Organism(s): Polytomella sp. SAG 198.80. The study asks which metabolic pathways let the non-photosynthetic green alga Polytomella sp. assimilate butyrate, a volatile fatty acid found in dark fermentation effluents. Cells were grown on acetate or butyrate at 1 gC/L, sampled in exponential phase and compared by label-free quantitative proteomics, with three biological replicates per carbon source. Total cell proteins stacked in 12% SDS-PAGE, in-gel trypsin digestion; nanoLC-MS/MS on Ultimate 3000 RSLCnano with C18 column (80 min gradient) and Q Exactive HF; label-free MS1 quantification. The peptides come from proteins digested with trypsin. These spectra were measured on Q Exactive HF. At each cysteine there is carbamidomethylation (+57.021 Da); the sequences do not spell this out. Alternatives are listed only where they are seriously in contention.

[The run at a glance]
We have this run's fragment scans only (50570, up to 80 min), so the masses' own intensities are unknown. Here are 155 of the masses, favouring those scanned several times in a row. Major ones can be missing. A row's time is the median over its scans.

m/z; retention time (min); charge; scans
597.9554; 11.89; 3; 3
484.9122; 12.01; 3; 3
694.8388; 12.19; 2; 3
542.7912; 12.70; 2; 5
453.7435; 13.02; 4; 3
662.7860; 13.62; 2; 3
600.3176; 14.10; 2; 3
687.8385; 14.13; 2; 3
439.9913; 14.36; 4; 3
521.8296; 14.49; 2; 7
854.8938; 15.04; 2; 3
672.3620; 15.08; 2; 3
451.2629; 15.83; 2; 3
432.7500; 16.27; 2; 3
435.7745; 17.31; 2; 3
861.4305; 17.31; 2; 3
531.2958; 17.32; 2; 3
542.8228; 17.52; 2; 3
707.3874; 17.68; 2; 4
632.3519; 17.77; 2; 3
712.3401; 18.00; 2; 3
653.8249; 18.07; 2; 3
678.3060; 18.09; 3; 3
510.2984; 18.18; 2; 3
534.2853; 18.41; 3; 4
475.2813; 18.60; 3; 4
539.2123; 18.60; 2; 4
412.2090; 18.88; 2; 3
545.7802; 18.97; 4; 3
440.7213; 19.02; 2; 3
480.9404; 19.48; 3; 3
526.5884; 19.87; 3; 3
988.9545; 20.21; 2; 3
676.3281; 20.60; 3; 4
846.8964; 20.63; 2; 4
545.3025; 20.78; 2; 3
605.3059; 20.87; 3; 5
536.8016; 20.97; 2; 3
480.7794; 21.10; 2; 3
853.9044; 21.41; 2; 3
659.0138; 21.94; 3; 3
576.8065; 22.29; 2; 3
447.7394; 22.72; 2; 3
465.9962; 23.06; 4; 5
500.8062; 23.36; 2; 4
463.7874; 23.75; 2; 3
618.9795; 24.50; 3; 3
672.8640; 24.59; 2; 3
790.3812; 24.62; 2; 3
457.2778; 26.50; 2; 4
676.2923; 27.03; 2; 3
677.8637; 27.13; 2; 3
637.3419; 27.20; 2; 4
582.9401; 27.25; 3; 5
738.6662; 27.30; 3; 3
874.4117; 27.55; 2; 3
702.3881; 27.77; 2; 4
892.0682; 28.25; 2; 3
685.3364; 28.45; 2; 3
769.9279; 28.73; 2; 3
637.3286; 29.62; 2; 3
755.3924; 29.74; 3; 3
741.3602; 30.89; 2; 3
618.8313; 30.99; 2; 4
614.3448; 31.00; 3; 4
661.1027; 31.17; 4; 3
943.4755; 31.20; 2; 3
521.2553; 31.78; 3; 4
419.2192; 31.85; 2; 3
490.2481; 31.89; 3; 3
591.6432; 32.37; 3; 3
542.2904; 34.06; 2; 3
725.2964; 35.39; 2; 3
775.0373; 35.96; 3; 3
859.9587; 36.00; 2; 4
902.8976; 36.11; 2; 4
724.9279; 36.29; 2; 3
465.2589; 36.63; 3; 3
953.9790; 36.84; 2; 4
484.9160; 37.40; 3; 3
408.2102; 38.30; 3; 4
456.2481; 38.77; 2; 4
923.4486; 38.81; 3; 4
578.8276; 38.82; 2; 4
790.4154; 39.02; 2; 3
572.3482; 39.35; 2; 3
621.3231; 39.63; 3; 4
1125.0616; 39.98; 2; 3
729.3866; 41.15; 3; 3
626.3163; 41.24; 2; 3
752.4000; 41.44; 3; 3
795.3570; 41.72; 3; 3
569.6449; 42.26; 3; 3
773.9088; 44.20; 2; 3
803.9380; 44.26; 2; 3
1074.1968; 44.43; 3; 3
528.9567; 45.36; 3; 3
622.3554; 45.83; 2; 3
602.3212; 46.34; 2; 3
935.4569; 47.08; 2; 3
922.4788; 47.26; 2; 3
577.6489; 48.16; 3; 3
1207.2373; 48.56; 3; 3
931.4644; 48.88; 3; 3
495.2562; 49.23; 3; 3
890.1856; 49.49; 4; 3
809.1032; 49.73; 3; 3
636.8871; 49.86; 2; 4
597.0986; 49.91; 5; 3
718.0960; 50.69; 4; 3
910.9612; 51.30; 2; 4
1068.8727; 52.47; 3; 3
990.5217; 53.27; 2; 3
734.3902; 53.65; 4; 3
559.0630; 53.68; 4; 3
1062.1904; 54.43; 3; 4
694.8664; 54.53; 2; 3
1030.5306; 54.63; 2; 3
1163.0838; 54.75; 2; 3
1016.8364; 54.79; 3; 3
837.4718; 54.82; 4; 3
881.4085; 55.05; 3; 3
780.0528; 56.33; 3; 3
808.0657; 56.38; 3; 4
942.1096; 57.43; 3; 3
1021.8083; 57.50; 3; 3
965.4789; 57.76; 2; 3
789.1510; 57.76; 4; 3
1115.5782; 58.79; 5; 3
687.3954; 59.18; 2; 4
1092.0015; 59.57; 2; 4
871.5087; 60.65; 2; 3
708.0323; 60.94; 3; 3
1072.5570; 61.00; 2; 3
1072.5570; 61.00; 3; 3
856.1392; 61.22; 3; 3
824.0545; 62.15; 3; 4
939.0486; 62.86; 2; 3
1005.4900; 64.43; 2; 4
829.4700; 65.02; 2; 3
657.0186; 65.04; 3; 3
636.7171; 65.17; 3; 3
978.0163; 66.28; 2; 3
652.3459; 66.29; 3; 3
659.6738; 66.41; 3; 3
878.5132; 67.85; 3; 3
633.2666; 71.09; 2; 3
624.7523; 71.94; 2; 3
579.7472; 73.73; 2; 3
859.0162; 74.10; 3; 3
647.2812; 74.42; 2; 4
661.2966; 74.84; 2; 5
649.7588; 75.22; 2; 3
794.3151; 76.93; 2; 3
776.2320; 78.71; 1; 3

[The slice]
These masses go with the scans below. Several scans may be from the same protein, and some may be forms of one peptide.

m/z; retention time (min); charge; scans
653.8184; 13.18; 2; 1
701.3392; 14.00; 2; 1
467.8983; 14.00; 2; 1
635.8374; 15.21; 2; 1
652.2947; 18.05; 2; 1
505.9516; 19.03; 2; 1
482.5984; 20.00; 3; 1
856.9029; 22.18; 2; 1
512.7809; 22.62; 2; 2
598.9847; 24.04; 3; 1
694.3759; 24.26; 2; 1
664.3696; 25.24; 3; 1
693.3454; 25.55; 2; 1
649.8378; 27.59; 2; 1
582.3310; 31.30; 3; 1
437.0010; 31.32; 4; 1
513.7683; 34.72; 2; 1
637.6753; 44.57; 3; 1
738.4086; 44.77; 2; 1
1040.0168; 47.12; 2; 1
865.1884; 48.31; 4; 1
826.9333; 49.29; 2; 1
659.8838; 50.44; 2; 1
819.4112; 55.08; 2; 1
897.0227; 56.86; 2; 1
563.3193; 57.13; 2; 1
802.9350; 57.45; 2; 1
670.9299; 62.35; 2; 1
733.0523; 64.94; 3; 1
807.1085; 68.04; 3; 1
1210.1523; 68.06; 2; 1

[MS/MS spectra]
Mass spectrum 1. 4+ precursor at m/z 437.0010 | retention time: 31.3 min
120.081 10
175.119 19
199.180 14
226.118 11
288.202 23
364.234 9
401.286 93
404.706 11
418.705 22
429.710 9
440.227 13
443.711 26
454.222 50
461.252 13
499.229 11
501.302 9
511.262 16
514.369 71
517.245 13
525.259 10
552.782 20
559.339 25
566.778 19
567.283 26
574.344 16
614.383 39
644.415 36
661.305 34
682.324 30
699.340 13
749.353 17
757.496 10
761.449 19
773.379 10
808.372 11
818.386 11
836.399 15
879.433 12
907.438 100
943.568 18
Interpretation: VFHDISHAPQVLLLR
Assignment confidence: 0.99
Explained peaks: 175.119 -> y1, 288.202 -> y2, 401.286 -> y3, 514.369 -> y4, 499.229 -> b4, 699.340 -> b6, 836.399 -> b7, 418.705 -> b7(2+), 907.438 -> b8, 454.222 -> b8(2+), 566.778 -> b10(2+), 818.386 -> b7-H2O, 226.118 -> internal PQ, 120.081 -> immonium F, 567.283 -> b10(2+) iso1

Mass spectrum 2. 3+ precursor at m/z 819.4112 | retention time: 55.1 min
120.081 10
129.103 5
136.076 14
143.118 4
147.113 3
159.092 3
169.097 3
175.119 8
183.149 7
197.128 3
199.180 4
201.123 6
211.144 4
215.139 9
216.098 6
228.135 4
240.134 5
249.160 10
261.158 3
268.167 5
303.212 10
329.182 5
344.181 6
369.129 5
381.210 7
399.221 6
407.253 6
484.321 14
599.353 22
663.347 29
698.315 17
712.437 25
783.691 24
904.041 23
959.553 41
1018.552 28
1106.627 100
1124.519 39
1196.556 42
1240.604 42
Interpretation: unassigned

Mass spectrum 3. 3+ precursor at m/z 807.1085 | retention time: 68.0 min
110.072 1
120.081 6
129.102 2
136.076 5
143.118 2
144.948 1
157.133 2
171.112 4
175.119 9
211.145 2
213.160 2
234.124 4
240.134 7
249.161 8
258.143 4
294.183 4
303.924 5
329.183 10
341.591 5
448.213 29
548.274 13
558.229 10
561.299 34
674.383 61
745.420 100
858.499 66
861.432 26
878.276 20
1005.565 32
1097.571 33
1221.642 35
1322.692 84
Interpretation: VASVALSPITSATESFLAILSADR
Assignment confidence: 0.90
Explained peaks: 175.119 -> y1, 448.213 -> y4, 561.299 -> y5, 674.383 -> y6, 745.420 -> y7, 858.499 -> y8, 1005.565 -> y9, 1221.642 -> y11, 1322.692 -> y12, 171.112 -> b2, 258.143 -> b3, 329.183 -> y6-NH3(2+), 240.134 -> b3-H2O, 143.118 -> a2, 211.145 -> internal PI, 120.081 -> immonium F

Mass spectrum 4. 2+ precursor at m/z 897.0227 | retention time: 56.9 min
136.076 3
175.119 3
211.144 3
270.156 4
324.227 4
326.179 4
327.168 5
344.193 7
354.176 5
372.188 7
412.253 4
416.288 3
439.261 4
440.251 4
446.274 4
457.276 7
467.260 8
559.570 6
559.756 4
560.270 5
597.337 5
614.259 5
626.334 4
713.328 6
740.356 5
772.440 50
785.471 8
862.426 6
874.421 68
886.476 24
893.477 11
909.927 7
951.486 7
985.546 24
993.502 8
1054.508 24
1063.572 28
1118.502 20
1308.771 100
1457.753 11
Interpretation: GGSGLLPLLVNPCVGLVK
Assignment confidence: 0.90
Explained peaks: 416.288 -> y4, 772.440 -> y7, 886.476 -> y8, 985.546 -> y9, 1308.771 -> y12, 372.188 -> b5, 354.176 -> b5-H2O, 467.260 -> b6-H2O, 344.193 -> a5, 211.144 -> internal LP, 324.227 -> internal LLP, 626.334 -> internal PCVGLV

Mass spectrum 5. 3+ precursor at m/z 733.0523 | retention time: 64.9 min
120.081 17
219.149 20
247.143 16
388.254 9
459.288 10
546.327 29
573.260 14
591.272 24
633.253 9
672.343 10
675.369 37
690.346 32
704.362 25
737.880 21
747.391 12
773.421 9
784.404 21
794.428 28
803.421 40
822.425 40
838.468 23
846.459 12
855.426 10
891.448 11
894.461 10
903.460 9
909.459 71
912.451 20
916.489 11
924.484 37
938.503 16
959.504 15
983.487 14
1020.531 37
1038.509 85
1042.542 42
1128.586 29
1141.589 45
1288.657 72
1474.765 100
Interpretation: VSGEAFVLLGSVESFESALQK
Assignment confidence: 0.99
Explained peaks: 388.254 -> y3, 459.288 -> y4, 546.327 -> y5, 675.369 -> y6, 822.425 -> y7, 909.459 -> y8, 1038.509 -> y9, 591.272 -> b6, 690.346 -> b7, 803.421 -> b8, 916.489 -> b9, 1288.657 -> b13, 891.448 -> y8-H2O, 573.260 -> b6-H2O, 672.343 -> b7-H2O, 1042.542 -> b11-H2O, 219.149 -> internal FV-CO, 247.143 -> internal FV, 120.081 -> immonium F

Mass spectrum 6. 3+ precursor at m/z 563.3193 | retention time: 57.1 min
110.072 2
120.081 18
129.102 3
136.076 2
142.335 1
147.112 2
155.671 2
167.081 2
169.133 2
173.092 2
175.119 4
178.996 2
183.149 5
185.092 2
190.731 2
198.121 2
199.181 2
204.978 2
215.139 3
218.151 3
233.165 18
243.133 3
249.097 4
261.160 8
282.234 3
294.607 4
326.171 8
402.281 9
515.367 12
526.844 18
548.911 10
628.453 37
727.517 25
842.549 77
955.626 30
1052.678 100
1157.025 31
Interpretation: FLEMDPLDVLLVKR
Assignment confidence: 0.99
Explained peaks: 175.119 -> y1, 402.281 -> y3, 515.367 -> y4, 628.453 -> y5, 727.517 -> y6, 842.549 -> y7, 955.626 -> y8, 1052.678 -> y9, 526.844 -> y9(2+), 261.160 -> b2, 233.165 -> a2, 215.139 -> internal LE-CO, 243.133 -> internal LE, 326.171 -> internal DPL, 120.081 -> immonium F

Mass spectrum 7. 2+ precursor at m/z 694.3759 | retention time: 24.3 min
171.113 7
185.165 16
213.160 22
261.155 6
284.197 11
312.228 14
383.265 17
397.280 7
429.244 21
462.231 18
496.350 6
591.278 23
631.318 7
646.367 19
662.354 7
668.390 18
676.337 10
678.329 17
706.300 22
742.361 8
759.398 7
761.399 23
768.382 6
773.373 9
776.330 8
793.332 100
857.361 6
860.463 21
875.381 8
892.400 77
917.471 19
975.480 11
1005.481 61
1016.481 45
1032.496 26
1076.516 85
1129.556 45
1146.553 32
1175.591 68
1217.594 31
Interpretation: LVVALVSDESNNK
Assignment confidence: 0.99
Explained peaks: 261.155 -> y2, 462.231 -> y4, 591.278 -> y5, 706.300 -> y6, 793.332 -> y7, 892.400 -> y8, 1005.481 -> y9, 1076.516 -> y10, 1175.591 -> y11, 213.160 -> b2, 312.228 -> b3, 383.265 -> b4, 496.350 -> b5, 875.381 -> y8-NH3, 185.165 -> a2, 171.113 -> internal VA, 284.197 -> internal VAL

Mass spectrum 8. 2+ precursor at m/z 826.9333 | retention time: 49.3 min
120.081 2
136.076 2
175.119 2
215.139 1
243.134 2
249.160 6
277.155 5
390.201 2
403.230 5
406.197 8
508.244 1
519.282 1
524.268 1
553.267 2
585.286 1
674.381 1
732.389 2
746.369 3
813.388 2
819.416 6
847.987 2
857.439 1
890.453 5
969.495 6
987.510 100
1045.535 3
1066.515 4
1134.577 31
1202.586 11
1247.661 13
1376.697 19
Interpretation: YIELFPASTIDIDR
Assignment confidence: 0.99
Explained peaks: 175.119 -> y1, 403.230 -> y3, 732.389 -> y6, 819.416 -> y7, 890.453 -> y8, 987.510 -> y9, 1134.577 -> y10, 1247.661 -> y11, 1376.697 -> y12, 277.155 -> b2, 406.197 -> b3, 519.282 -> b4, 969.495 -> y9-H2O, 249.160 -> a2, 215.139 -> internal TI, 243.134 -> internal IE, 390.201 -> internal ELF, 585.286 -> internal PASTID, 120.081 -> immonium F, 136.076 -> immonium Y

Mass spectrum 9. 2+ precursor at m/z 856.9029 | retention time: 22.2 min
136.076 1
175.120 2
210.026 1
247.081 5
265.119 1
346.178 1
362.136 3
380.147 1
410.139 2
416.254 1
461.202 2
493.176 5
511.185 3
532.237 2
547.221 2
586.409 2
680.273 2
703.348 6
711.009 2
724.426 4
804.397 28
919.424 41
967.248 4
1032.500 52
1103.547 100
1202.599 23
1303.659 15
Interpretation: MDYTVAIDTSQNAQR
Assignment confidence: 0.99
Explained peaks: 175.120 -> y1, 703.348 -> y6, 804.397 -> y7, 919.424 -> y8, 1032.500 -> y9, 1103.547 -> y10, 1202.599 -> y11, 1303.659 -> y12, 410.139 -> b3, 511.185 -> b4, 493.176 -> b4-H2O, 265.119 -> internal YT, 362.136 -> internal DYT-H2O, 380.147 -> internal DYT, 136.076 -> immonium Y

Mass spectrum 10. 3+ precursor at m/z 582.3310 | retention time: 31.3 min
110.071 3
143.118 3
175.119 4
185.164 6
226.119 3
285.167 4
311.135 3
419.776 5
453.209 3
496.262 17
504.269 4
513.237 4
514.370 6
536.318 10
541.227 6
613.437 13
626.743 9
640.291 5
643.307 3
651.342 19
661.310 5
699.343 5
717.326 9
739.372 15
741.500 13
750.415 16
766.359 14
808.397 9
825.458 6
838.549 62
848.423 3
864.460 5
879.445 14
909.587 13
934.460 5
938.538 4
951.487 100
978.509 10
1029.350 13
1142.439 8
Same neutral mass as scan 1, at another charge and at about the same time. Recurring here: that scan's b6, y1 and y4.
Interpretation: VFHDISHAPQVLLLR
Assignment confidence: 0.99
Explained peaks: 175.119 -> y1, 514.370 -> y4, 613.437 -> y5, 741.500 -> y6, 838.549 -> y7, 419.776 -> y7(2+), 909.587 -> y8, 699.343 -> b6, 453.209 -> internal HDIS, 110.071 -> immonium H

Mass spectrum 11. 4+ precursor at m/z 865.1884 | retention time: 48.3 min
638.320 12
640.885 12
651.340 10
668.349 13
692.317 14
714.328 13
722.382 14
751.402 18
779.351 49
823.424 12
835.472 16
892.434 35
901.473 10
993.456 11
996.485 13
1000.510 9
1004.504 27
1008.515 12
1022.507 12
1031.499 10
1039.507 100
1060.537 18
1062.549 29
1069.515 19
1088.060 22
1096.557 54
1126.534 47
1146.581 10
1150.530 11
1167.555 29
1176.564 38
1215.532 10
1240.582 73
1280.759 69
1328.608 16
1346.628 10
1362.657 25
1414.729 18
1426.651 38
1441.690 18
Interpretation: LSHSNVIILDNESGRPSGMALVQFLSTEDATR
Assignment confidence: 0.90
Explained peaks: 692.317 -> y6, 779.351 -> y7, 892.434 -> y8, 1039.507 -> y9, 1167.555 -> y10, 1126.534 -> y21(2+), 638.320 -> b6, 751.402 -> b7, 668.349 -> b12(2+), 1004.504 -> b19(2+), 1096.557 -> b21(2+), 1150.530 -> y10-NH3, 901.473 -> b17-H2O(2+), 1031.499 -> b20-NH3(2+), 1088.060 -> b21-NH3(2+)

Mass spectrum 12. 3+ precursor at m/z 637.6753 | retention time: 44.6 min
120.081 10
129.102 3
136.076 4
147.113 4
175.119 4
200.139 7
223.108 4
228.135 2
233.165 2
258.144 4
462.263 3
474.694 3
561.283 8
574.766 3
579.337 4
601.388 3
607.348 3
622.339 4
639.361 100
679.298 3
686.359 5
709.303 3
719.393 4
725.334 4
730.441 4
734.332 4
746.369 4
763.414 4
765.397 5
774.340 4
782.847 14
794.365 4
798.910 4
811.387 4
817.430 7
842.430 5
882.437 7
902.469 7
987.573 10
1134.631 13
Interpretation: NLSYEGLFEKELLVEK
Assignment confidence: 0.90
Explained peaks: 147.113 -> y1, 601.388 -> y5, 730.441 -> y6, 987.573 -> y8, 1134.631 -> y9, 842.430 -> y14(2+), 228.135 -> b2, 129.102 -> y1-H2O, 258.144 -> y2-H2O, 200.139 -> a2, 120.081 -> immonium F, 136.076 -> immonium Y

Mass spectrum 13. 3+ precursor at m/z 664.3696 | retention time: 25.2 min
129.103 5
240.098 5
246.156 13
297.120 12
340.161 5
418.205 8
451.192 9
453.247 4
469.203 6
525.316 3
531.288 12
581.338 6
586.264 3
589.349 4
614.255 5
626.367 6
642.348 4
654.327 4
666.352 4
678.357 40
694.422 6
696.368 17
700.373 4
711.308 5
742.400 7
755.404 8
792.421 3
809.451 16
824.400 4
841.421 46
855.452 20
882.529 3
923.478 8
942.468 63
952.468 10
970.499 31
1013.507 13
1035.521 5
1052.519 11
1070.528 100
Interpretation: DIKPQNLLVNTETHQLK
Assignment confidence: 0.90
Explained peaks: 525.316 -> y4, 626.367 -> y5, 755.404 -> y6, 970.499 -> y8, 696.368 -> b6, 809.451 -> b7, 129.103 -> y1-H2O, 678.357 -> b6-H2O, 792.421 -> b7-NH3, 340.161 -> internal PQN, 453.247 -> internal PQNL, 469.203 -> internal TETH
Probably mixed in: EQGATYFLGDAR (2+), giving 246.156 -> y2, 418.205 -> y4, 531.288 -> y5, 841.421 -> y7, 942.468 -> y8, 1013.507 -> y9, 1070.528 -> y10

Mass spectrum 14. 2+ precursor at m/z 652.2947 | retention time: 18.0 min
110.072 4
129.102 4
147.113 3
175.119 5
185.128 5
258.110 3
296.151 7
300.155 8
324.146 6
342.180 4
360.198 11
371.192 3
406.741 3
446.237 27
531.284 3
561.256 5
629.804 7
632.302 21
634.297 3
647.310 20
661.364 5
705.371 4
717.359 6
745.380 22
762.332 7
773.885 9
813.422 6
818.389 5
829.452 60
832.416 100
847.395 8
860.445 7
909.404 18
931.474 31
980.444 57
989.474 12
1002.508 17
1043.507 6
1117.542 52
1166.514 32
Interpretation: HWAFDTADGAGR
Assignment confidence: 0.99
Explained peaks: 175.119 -> y1, 360.198 -> y4, 647.310 -> y7, 762.332 -> y8, 909.404 -> y9, 980.444 -> y10, 1166.514 -> y11, 324.146 -> b2, 296.151 -> a2, 110.072 -> immonium H

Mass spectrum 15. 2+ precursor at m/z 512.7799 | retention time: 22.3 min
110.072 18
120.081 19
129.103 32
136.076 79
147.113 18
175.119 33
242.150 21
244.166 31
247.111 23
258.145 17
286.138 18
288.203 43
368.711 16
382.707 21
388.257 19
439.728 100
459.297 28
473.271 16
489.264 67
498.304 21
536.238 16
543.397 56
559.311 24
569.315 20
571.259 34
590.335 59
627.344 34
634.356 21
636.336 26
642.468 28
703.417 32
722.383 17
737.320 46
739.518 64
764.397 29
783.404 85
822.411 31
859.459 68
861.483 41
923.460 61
Interpretation: YGTLMALQK
Assignment confidence: 0.99
Explained peaks: 147.113 -> y1, 388.257 -> y3, 459.297 -> y4, 590.335 -> y5, 703.417 -> y6, 861.483 -> y8, 129.103 -> y1-H2O, 258.145 -> y2-NH3, 136.076 -> immonium Y

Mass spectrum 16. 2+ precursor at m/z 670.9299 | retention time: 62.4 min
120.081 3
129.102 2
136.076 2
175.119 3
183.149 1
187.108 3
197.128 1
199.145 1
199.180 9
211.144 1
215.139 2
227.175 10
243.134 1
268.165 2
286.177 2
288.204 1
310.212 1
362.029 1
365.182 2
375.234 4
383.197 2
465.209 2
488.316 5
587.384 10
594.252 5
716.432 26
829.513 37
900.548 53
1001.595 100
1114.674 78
Interpretation: LLLTALEVLSLR
Assignment confidence: 0.99
Explained peaks: 175.119 -> y1, 288.204 -> y2, 375.234 -> y3, 488.316 -> y4, 587.384 -> y5, 716.432 -> y6, 829.513 -> y7, 900.548 -> y8, 1001.595 -> y9, 1114.674 -> y10, 227.175 -> b2, 199.180 -> a2, 197.128 -> internal LT-H2O, 215.139 -> internal LT, 243.134 -> internal LE, 268.165 -> internal LTA-H2O, 286.177 -> internal LTA

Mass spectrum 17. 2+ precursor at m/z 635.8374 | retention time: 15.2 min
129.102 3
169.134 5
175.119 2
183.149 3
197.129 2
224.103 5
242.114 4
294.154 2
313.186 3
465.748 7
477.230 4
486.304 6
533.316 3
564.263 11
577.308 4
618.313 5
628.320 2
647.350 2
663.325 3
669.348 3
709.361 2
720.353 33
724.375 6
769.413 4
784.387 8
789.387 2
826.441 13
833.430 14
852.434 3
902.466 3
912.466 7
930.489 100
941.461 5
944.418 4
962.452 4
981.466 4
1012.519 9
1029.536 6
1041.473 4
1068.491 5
Interpretation: GSPVPIGVSSQDK
Assignment confidence: 0.99
Explained peaks: 477.230 -> y4, 564.263 -> y5, 663.325 -> y6, 720.353 -> y7, 833.430 -> y8, 930.489 -> y9, 465.748 -> y9(2+), 242.114 -> b3, 129.102 -> y1-H2O, 224.103 -> b3-H2O, 169.134 -> internal PV-CO, 197.129 -> internal PV

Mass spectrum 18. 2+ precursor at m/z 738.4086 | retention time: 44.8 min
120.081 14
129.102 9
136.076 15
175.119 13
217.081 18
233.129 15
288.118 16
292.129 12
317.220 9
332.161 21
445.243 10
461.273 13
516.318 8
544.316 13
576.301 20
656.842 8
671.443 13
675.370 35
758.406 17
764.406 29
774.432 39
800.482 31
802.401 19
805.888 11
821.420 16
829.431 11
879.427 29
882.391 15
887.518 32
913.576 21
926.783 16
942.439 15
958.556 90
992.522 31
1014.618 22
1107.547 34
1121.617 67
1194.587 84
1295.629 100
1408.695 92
Interpretation: SGIPYALVVDISNK
Assignment confidence: 0.98
Explained peaks: 461.273 -> y4, 576.301 -> y5, 675.370 -> y6, 774.432 -> y7, 887.518 -> y8, 958.556 -> y9, 1121.617 -> y10, 129.102 -> y1-H2O, 332.161 -> internal PYA, 445.243 -> internal IPYA, 544.316 -> internal PYALV, 136.076 -> immonium Y

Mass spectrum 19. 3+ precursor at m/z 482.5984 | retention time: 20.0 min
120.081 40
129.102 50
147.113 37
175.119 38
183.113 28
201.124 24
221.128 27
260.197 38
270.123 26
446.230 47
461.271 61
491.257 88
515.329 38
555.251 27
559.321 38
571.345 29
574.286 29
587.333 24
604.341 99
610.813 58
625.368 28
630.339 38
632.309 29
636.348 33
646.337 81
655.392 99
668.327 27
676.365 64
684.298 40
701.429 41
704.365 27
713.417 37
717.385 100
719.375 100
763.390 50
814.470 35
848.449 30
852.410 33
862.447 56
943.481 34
Interpretation: TKCELPLITQSR
Assignment confidence: 0.90
Explained peaks: 175.119 -> y1, 491.257 -> y4, 604.341 -> y5, 814.470 -> y7, 632.309 -> b5

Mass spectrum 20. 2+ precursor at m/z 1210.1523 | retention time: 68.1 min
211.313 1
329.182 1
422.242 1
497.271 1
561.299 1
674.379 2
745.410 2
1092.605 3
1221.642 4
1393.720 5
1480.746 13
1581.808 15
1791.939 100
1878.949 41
The same neutral mass as scan 3, in a different charge state and at about the same time. The peaks in common include scan 3's y5, y6, y7 and y11.
Interpretation: VASVALSPITSATESFLAILSADR
Assignment confidence: 0.90
Explained peaks: 561.299 -> y5, 674.379 -> y6, 745.410 -> y7, 1092.605 -> y10, 1221.642 -> y11, 1393.720 -> y13, 1480.746 -> y14, 1581.808 -> y15, 1791.939 -> y17, 1878.949 -> y18, 329.182 -> internal ASVA

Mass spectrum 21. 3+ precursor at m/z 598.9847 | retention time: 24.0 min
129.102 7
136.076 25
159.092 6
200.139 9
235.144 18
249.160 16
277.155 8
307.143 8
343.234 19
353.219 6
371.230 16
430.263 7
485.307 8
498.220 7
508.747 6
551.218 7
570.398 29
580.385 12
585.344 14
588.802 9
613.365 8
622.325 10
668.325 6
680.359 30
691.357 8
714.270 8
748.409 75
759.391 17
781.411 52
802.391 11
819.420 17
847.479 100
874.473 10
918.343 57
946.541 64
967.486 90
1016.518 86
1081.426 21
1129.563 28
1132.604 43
Interpretation: YVGLTEDAVVYANKPR
Assignment confidence: 0.90
Explained peaks: 585.344 -> y5, 748.409 -> y6, 847.479 -> y7, 946.541 -> y8, 1132.604 -> y10, 622.325 -> y11-H2O(2+), 235.144 -> a2, 371.230 -> internal VGLT, 136.076 -> immonium Y

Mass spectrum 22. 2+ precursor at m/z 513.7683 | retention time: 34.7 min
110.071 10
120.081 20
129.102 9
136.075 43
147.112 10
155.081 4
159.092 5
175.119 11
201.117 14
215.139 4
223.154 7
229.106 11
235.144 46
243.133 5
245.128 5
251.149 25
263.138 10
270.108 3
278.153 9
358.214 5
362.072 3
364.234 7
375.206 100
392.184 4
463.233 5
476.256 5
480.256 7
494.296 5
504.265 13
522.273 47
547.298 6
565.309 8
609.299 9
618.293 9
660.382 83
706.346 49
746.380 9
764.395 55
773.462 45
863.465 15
Interpretation: YVEIFPMK
Assignment confidence: 0.99
Explained peaks: 147.112 -> y1, 278.153 -> y2, 375.206 -> y3, 522.273 -> y4, 764.395 -> y6, 863.465 -> y7, 263.138 -> b2, 392.184 -> b3, 129.102 -> y1-H2O, 504.265 -> y4-H2O, 746.380 -> y6-H2O, 245.128 -> b2-H2O, 235.144 -> a2, 215.139 -> internal EI-CO, 243.133 -> internal EI, 358.214 -> internal IFP, 120.081 -> immonium F, 136.075 -> immonium Y

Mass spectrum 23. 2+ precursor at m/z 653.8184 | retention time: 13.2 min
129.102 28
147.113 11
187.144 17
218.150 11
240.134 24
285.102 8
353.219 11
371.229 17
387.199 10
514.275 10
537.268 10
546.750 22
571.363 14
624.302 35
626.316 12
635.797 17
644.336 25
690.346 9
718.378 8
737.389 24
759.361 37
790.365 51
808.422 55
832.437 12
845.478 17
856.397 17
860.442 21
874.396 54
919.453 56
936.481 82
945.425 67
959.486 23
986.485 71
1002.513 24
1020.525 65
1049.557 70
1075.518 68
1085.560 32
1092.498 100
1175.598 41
Interpretation: TLFADDEKPDR
Assignment confidence: 0.99
Explained peaks: 387.199 -> y3, 644.336 -> y5, 759.361 -> y6, 874.396 -> y7, 945.425 -> y8, 1092.498 -> y9, 546.750 -> y9(2+), 626.316 -> y5-H2O, 187.144 -> a2

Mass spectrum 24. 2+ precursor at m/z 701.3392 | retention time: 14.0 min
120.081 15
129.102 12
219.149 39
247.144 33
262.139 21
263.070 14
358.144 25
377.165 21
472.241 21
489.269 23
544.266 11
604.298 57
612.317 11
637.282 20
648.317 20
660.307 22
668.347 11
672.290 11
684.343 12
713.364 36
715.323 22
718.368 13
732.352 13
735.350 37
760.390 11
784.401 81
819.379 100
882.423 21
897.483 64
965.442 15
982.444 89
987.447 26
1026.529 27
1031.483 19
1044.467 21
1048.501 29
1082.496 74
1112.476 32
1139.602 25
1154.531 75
Interpretation: DM(ox)LEIATASAHAR
Assignment confidence: 0.99
Explained peaks: 612.317 -> y6, 713.364 -> y7, 784.401 -> y8, 897.483 -> y9, 1026.529 -> y10, 1139.602 -> y11, 263.070 -> b2, 358.144 -> b3-H2O

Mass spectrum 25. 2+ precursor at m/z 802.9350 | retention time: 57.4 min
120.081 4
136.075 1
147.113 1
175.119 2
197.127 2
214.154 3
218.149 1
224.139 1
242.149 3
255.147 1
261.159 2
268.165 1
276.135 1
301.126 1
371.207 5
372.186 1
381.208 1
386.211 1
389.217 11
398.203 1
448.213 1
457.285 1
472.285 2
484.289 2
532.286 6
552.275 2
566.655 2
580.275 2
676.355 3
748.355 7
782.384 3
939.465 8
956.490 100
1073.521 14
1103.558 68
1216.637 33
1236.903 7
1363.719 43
Interpretation: QLFIFPSWNSPIR
Assignment confidence: 0.99
Explained peaks: 175.119 -> y1, 472.285 -> y4, 956.490 -> y8, 1103.558 -> y9, 1216.637 -> y10, 1363.719 -> y11, 242.149 -> b2, 389.217 -> b3, 939.465 -> y8-NH3, 224.139 -> b2-H2O, 371.207 -> b3-H2O, 372.186 -> b3-NH3, 484.289 -> b4-H2O, 214.154 -> a2, 261.159 -> internal LF, 301.126 -> internal WN, 120.081 -> immonium F

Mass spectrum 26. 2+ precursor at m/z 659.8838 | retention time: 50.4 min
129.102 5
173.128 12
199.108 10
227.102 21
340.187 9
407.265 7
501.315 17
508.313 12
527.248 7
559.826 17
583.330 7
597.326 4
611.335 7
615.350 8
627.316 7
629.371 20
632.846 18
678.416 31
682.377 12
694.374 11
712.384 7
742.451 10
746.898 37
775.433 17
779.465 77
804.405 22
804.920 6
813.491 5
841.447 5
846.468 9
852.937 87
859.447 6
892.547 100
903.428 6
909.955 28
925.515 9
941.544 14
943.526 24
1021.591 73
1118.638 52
Interpretation: SIPEITGLTFLK
Assignment confidence: 0.99
Explained peaks: 407.265 -> y3, 508.313 -> y4, 678.416 -> y6, 779.465 -> y7, 892.547 -> y8, 1021.591 -> y9, 1118.638 -> y10, 559.826 -> y10(2+), 129.102 -> y1-H2O, 173.128 -> a2, 199.108 -> internal PE-CO, 227.102 -> internal PE, 340.187 -> internal IPE, 611.335 -> internal PEITGL

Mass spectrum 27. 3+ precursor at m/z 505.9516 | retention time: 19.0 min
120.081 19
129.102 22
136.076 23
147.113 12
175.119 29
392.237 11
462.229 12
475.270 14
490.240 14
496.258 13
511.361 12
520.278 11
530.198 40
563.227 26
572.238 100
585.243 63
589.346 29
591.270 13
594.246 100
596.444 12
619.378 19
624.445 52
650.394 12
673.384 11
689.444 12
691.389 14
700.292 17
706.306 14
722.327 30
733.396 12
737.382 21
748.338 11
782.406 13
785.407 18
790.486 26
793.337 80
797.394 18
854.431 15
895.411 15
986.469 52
Compared with scan 7, this peptide measures about 128.10 Da heavier. Recurring here: scan 7's y4, y5, y6 and y7. Shifted by that mass: scan 7's b4 to 511.361 (b5 here), b5 to 624.445 (b6 here).
Interpretation: KLVVALVSDESNNK
Assignment confidence: 0.99
Explained peaks: 147.113 -> y1, 462.229 -> y4, 591.270 -> y5, 706.306 -> y6, 793.337 -> y7, 511.361 -> b5, 624.445 -> b6, 129.102 -> y1-H2O

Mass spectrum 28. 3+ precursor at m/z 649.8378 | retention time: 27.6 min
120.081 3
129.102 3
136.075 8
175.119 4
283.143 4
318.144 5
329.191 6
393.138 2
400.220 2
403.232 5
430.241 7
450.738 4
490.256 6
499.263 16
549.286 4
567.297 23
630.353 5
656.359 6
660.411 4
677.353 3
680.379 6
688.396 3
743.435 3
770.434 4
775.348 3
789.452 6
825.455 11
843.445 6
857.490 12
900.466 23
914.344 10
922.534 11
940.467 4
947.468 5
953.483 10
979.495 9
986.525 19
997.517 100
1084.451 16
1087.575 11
Interpretation: not identified

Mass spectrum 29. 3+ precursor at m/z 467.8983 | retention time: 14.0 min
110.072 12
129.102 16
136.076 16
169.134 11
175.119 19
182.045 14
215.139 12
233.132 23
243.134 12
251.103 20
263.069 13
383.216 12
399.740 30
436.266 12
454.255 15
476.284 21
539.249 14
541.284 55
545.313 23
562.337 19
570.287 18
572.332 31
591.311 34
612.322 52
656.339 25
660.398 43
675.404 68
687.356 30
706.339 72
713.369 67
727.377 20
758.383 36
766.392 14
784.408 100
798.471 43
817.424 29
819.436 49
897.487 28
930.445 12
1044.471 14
The same neutral mass as scan 24, at another charge and at about the same time. Shared peaks include that scan's b2, y6, y7, y8 and y9.
Interpretation: DM(ox)LEIATASAHAR
Assignment confidence: 0.99
Explained peaks: 175.119 -> y1, 383.216 -> y3, 454.255 -> y4, 541.284 -> y5, 612.322 -> y6, 713.369 -> y7, 784.408 -> y8, 897.487 -> y9, 263.069 -> b2, 766.392 -> y8-H2O, 110.072 -> immonium H

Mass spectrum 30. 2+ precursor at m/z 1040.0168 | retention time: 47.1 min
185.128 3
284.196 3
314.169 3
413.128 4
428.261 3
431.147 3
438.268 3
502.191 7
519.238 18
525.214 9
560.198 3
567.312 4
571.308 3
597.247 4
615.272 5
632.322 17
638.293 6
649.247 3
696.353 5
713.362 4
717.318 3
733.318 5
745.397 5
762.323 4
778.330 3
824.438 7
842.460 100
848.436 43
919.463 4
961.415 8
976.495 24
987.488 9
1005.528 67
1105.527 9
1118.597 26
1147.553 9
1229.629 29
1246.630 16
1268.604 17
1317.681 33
Interpretation: IAEEGDFAQIYPLLNEEK
Assignment confidence: 0.99
Explained peaks: 519.238 -> y4, 632.322 -> y5, 745.397 -> y6, 842.460 -> y7, 1005.528 -> y8, 1118.597 -> y9, 1317.681 -> y11, 185.128 -> b2, 314.169 -> b3, 615.272 -> b6, 762.323 -> b7, 961.415 -> b9, 824.438 -> y7-H2O, 1229.629 -> y10-NH3, 597.247 -> b6-H2O, 438.268 -> internal PLLN, 567.312 -> internal PLLNE, 696.353 -> internal PLLNEE

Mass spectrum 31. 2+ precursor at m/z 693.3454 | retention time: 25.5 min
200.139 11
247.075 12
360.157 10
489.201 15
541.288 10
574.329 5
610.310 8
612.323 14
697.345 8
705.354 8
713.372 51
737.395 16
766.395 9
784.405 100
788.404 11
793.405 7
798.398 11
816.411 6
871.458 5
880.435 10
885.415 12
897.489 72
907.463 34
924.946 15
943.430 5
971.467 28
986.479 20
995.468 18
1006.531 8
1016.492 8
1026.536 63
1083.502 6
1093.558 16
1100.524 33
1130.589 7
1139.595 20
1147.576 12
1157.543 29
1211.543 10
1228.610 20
Against scan 24, the neutral mass is about 15.99 Da lighter. Shared peaks include that scan's y6, y7, y8, y9, y10 and y11. Shifted by that mass: that scan's b2 to 247.075.
Interpretation: DMLEIATASAHAR
Assignment confidence: 0.99
Explained peaks: 541.288 -> y5, 612.323 -> y6, 713.372 -> y7, 784.405 -> y8, 897.489 -> y9, 1026.536 -> y10, 1139.595 -> y11, 247.075 -> b2, 360.157 -> b3, 489.201 -> b4, 766.395 -> y8-H2O

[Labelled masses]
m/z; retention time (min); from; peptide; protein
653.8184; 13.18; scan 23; TLFADDEKPDR; ER membrane protein complex subunit 1 (A0A7S0YEE3)
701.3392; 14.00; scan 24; DM(ox)LEIATASAHAR; Uncharacterized protein (A0A7S0UX72)
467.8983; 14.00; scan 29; DM(ox)LEIATASAHAR; Uncharacterized protein (A0A7S0UX72)
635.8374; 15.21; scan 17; GSPVPIGVSSQDK; glutaredoxin-dependent peroxiredoxin (A0A7S0UQP9)
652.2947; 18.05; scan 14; HWAFDTADGAGR; WDR36/Utp21 N-terminal domain-containing protein (A0A7S0VDE9)
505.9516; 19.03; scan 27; KLVVALVSDESNNK; ER membrane protein complex subunit 1 (A0A7S0YEE3)
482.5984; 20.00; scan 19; TKCELPLITQSR; glutaredoxin-dependent peroxiredoxin (A0A7S0UQP9)
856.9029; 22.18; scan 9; MDYTVAIDTSQNAQR; glutaredoxin-dependent peroxiredoxin (A0A7S0UQP9)
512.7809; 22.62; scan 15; YGTLMALQK; Uncharacterized protein (A0A7S0UX72)
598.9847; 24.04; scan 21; YVGLTEDAVVYANKPR; ER membrane protein complex subunit 1 (A0A7S0YEE3)
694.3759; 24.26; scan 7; LVVALVSDESNNK; ER membrane protein complex subunit 1 (A0A7S0YEE3)
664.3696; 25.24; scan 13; DIKPQNLLVNTETHQLK; Protein kinase domain-containing protein (A0A7S0YNX6)
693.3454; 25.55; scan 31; DMLEIATASAHAR; Uncharacterized protein (A0A7S0UX72)
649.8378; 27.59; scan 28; not assigned; -
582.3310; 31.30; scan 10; VFHDISHAPQVLLLR; ER membrane protein complex subunit 1 (A0A7S0YEE3)
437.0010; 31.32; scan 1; VFHDISHAPQVLLLR; ER membrane protein complex subunit 1 (A0A7S0YEE3)
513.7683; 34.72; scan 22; YVEIFPMK; RRM domain-containing protein (A0A7S0V9I8)
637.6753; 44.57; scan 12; NLSYEGLFEKELLVEK; glutaredoxin-dependent peroxiredoxin (A0A7S0UQP9)
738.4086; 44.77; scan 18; SGIPYALVVDISNK; glutaredoxin-dependent peroxiredoxin (A0A7S0UQP9)
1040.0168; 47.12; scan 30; IAEEGDFAQIYPLLNEEK; ER membrane protein complex subunit 1 (A0A7S0YEE3)
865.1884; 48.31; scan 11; LSHSNVIILDNESGRPSGMALVQFLSTEDATR; RRM domain-containing protein (A0A7S0V9I8)
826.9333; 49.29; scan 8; YIELFPASTIDIDR; RRM domain-containing protein (A0A7S0V9I8)
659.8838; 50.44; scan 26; SIPEITGLTFLK; glutaredoxin-dependent peroxiredoxin (A0A7S0UQP9)
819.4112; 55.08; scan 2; not assigned; -
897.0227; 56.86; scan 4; GGSGLLPLLVNPCVGLVK; W2 domain-containing protein (A0A7S0YJE4)
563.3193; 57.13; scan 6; FLEMDPLDVLLVKR; RRM domain-containing protein (A0A7S0V9I8)
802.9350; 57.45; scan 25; QLFIFPSWNSPIR; WDR36/Utp21 N-terminal domain-containing protein (A0A7S0VDE9)
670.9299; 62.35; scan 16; LLLTALEVLSLR; W2 domain-containing protein (A0A7S0YJE4)
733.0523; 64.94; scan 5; VSGEAFVLLGSVESFESALQK; RRM domain-containing protein (A0A7S0V9I8)
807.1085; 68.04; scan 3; VASVALSPITSATESFLAILSADR; ER membrane protein complex subunit 1 (A0A7S0YEE3)
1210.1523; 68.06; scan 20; VASVALSPITSATESFLAILSADR; ER membrane protein complex subunit 1 (A0A7S0YEE3)

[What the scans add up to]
- Scans 1, 3, 7, 10, 20, 21, 23, 27 and 30: 7 peptides of ER membrane protein complex subunit 1 (PPAR00522_LOCUS2345, A0A7S0YEE3, Polytomella parva). These scans cover residues 33-48, 113-130, 203-226, 506-519, 538-548 and 554-568 of its 1042 residues.
- Scans 4 and 16: 2 peptides of W2 domain-containing protein (PPAR00522_LOCUS9897, A0A7S0YJE4, Polytomella parva). These scans cover residues 72-101 of its 163 residues.
- Scans 5, 6, 8, 11 and 22: 5 peptides of RRM domain-containing protein (PPAR00522_LOCUS14983, A0A7S0V9I8, Polytomella parva). These scans cover residues 47-60, 64-84, 93-100, 202-233 and 246-259 of its 274 residues.
- Scans 9, 12, 17, 18, 19 and 26: 6 peptides of glutaredoxin-dependent peroxiredoxin (PPAR00522_LOCUS1923, A0A7S0UQP9, Polytomella parva). These scans cover residues 7-31, 91-105, 114-127, 155-166 and 185-200 of its 212 residues.
- Scans 14 and 25: 2 peptides of WDR36/Utp21 N-terminal domain-containing protein (PPAR00522_LOCUS16480, A0A7S0VDE9, Polytomella parva). These scans cover residues 185-197 and 324-335 of its 552 residues.
- Scans 15, 24, 29 and 31: 2 peptides of Uncharacterized protein (PPAR00522_LOCUS10826, A0A7S0UX72, Polytomella parva). These scans cover residues 247-255 and 502-514 of its 806 residues.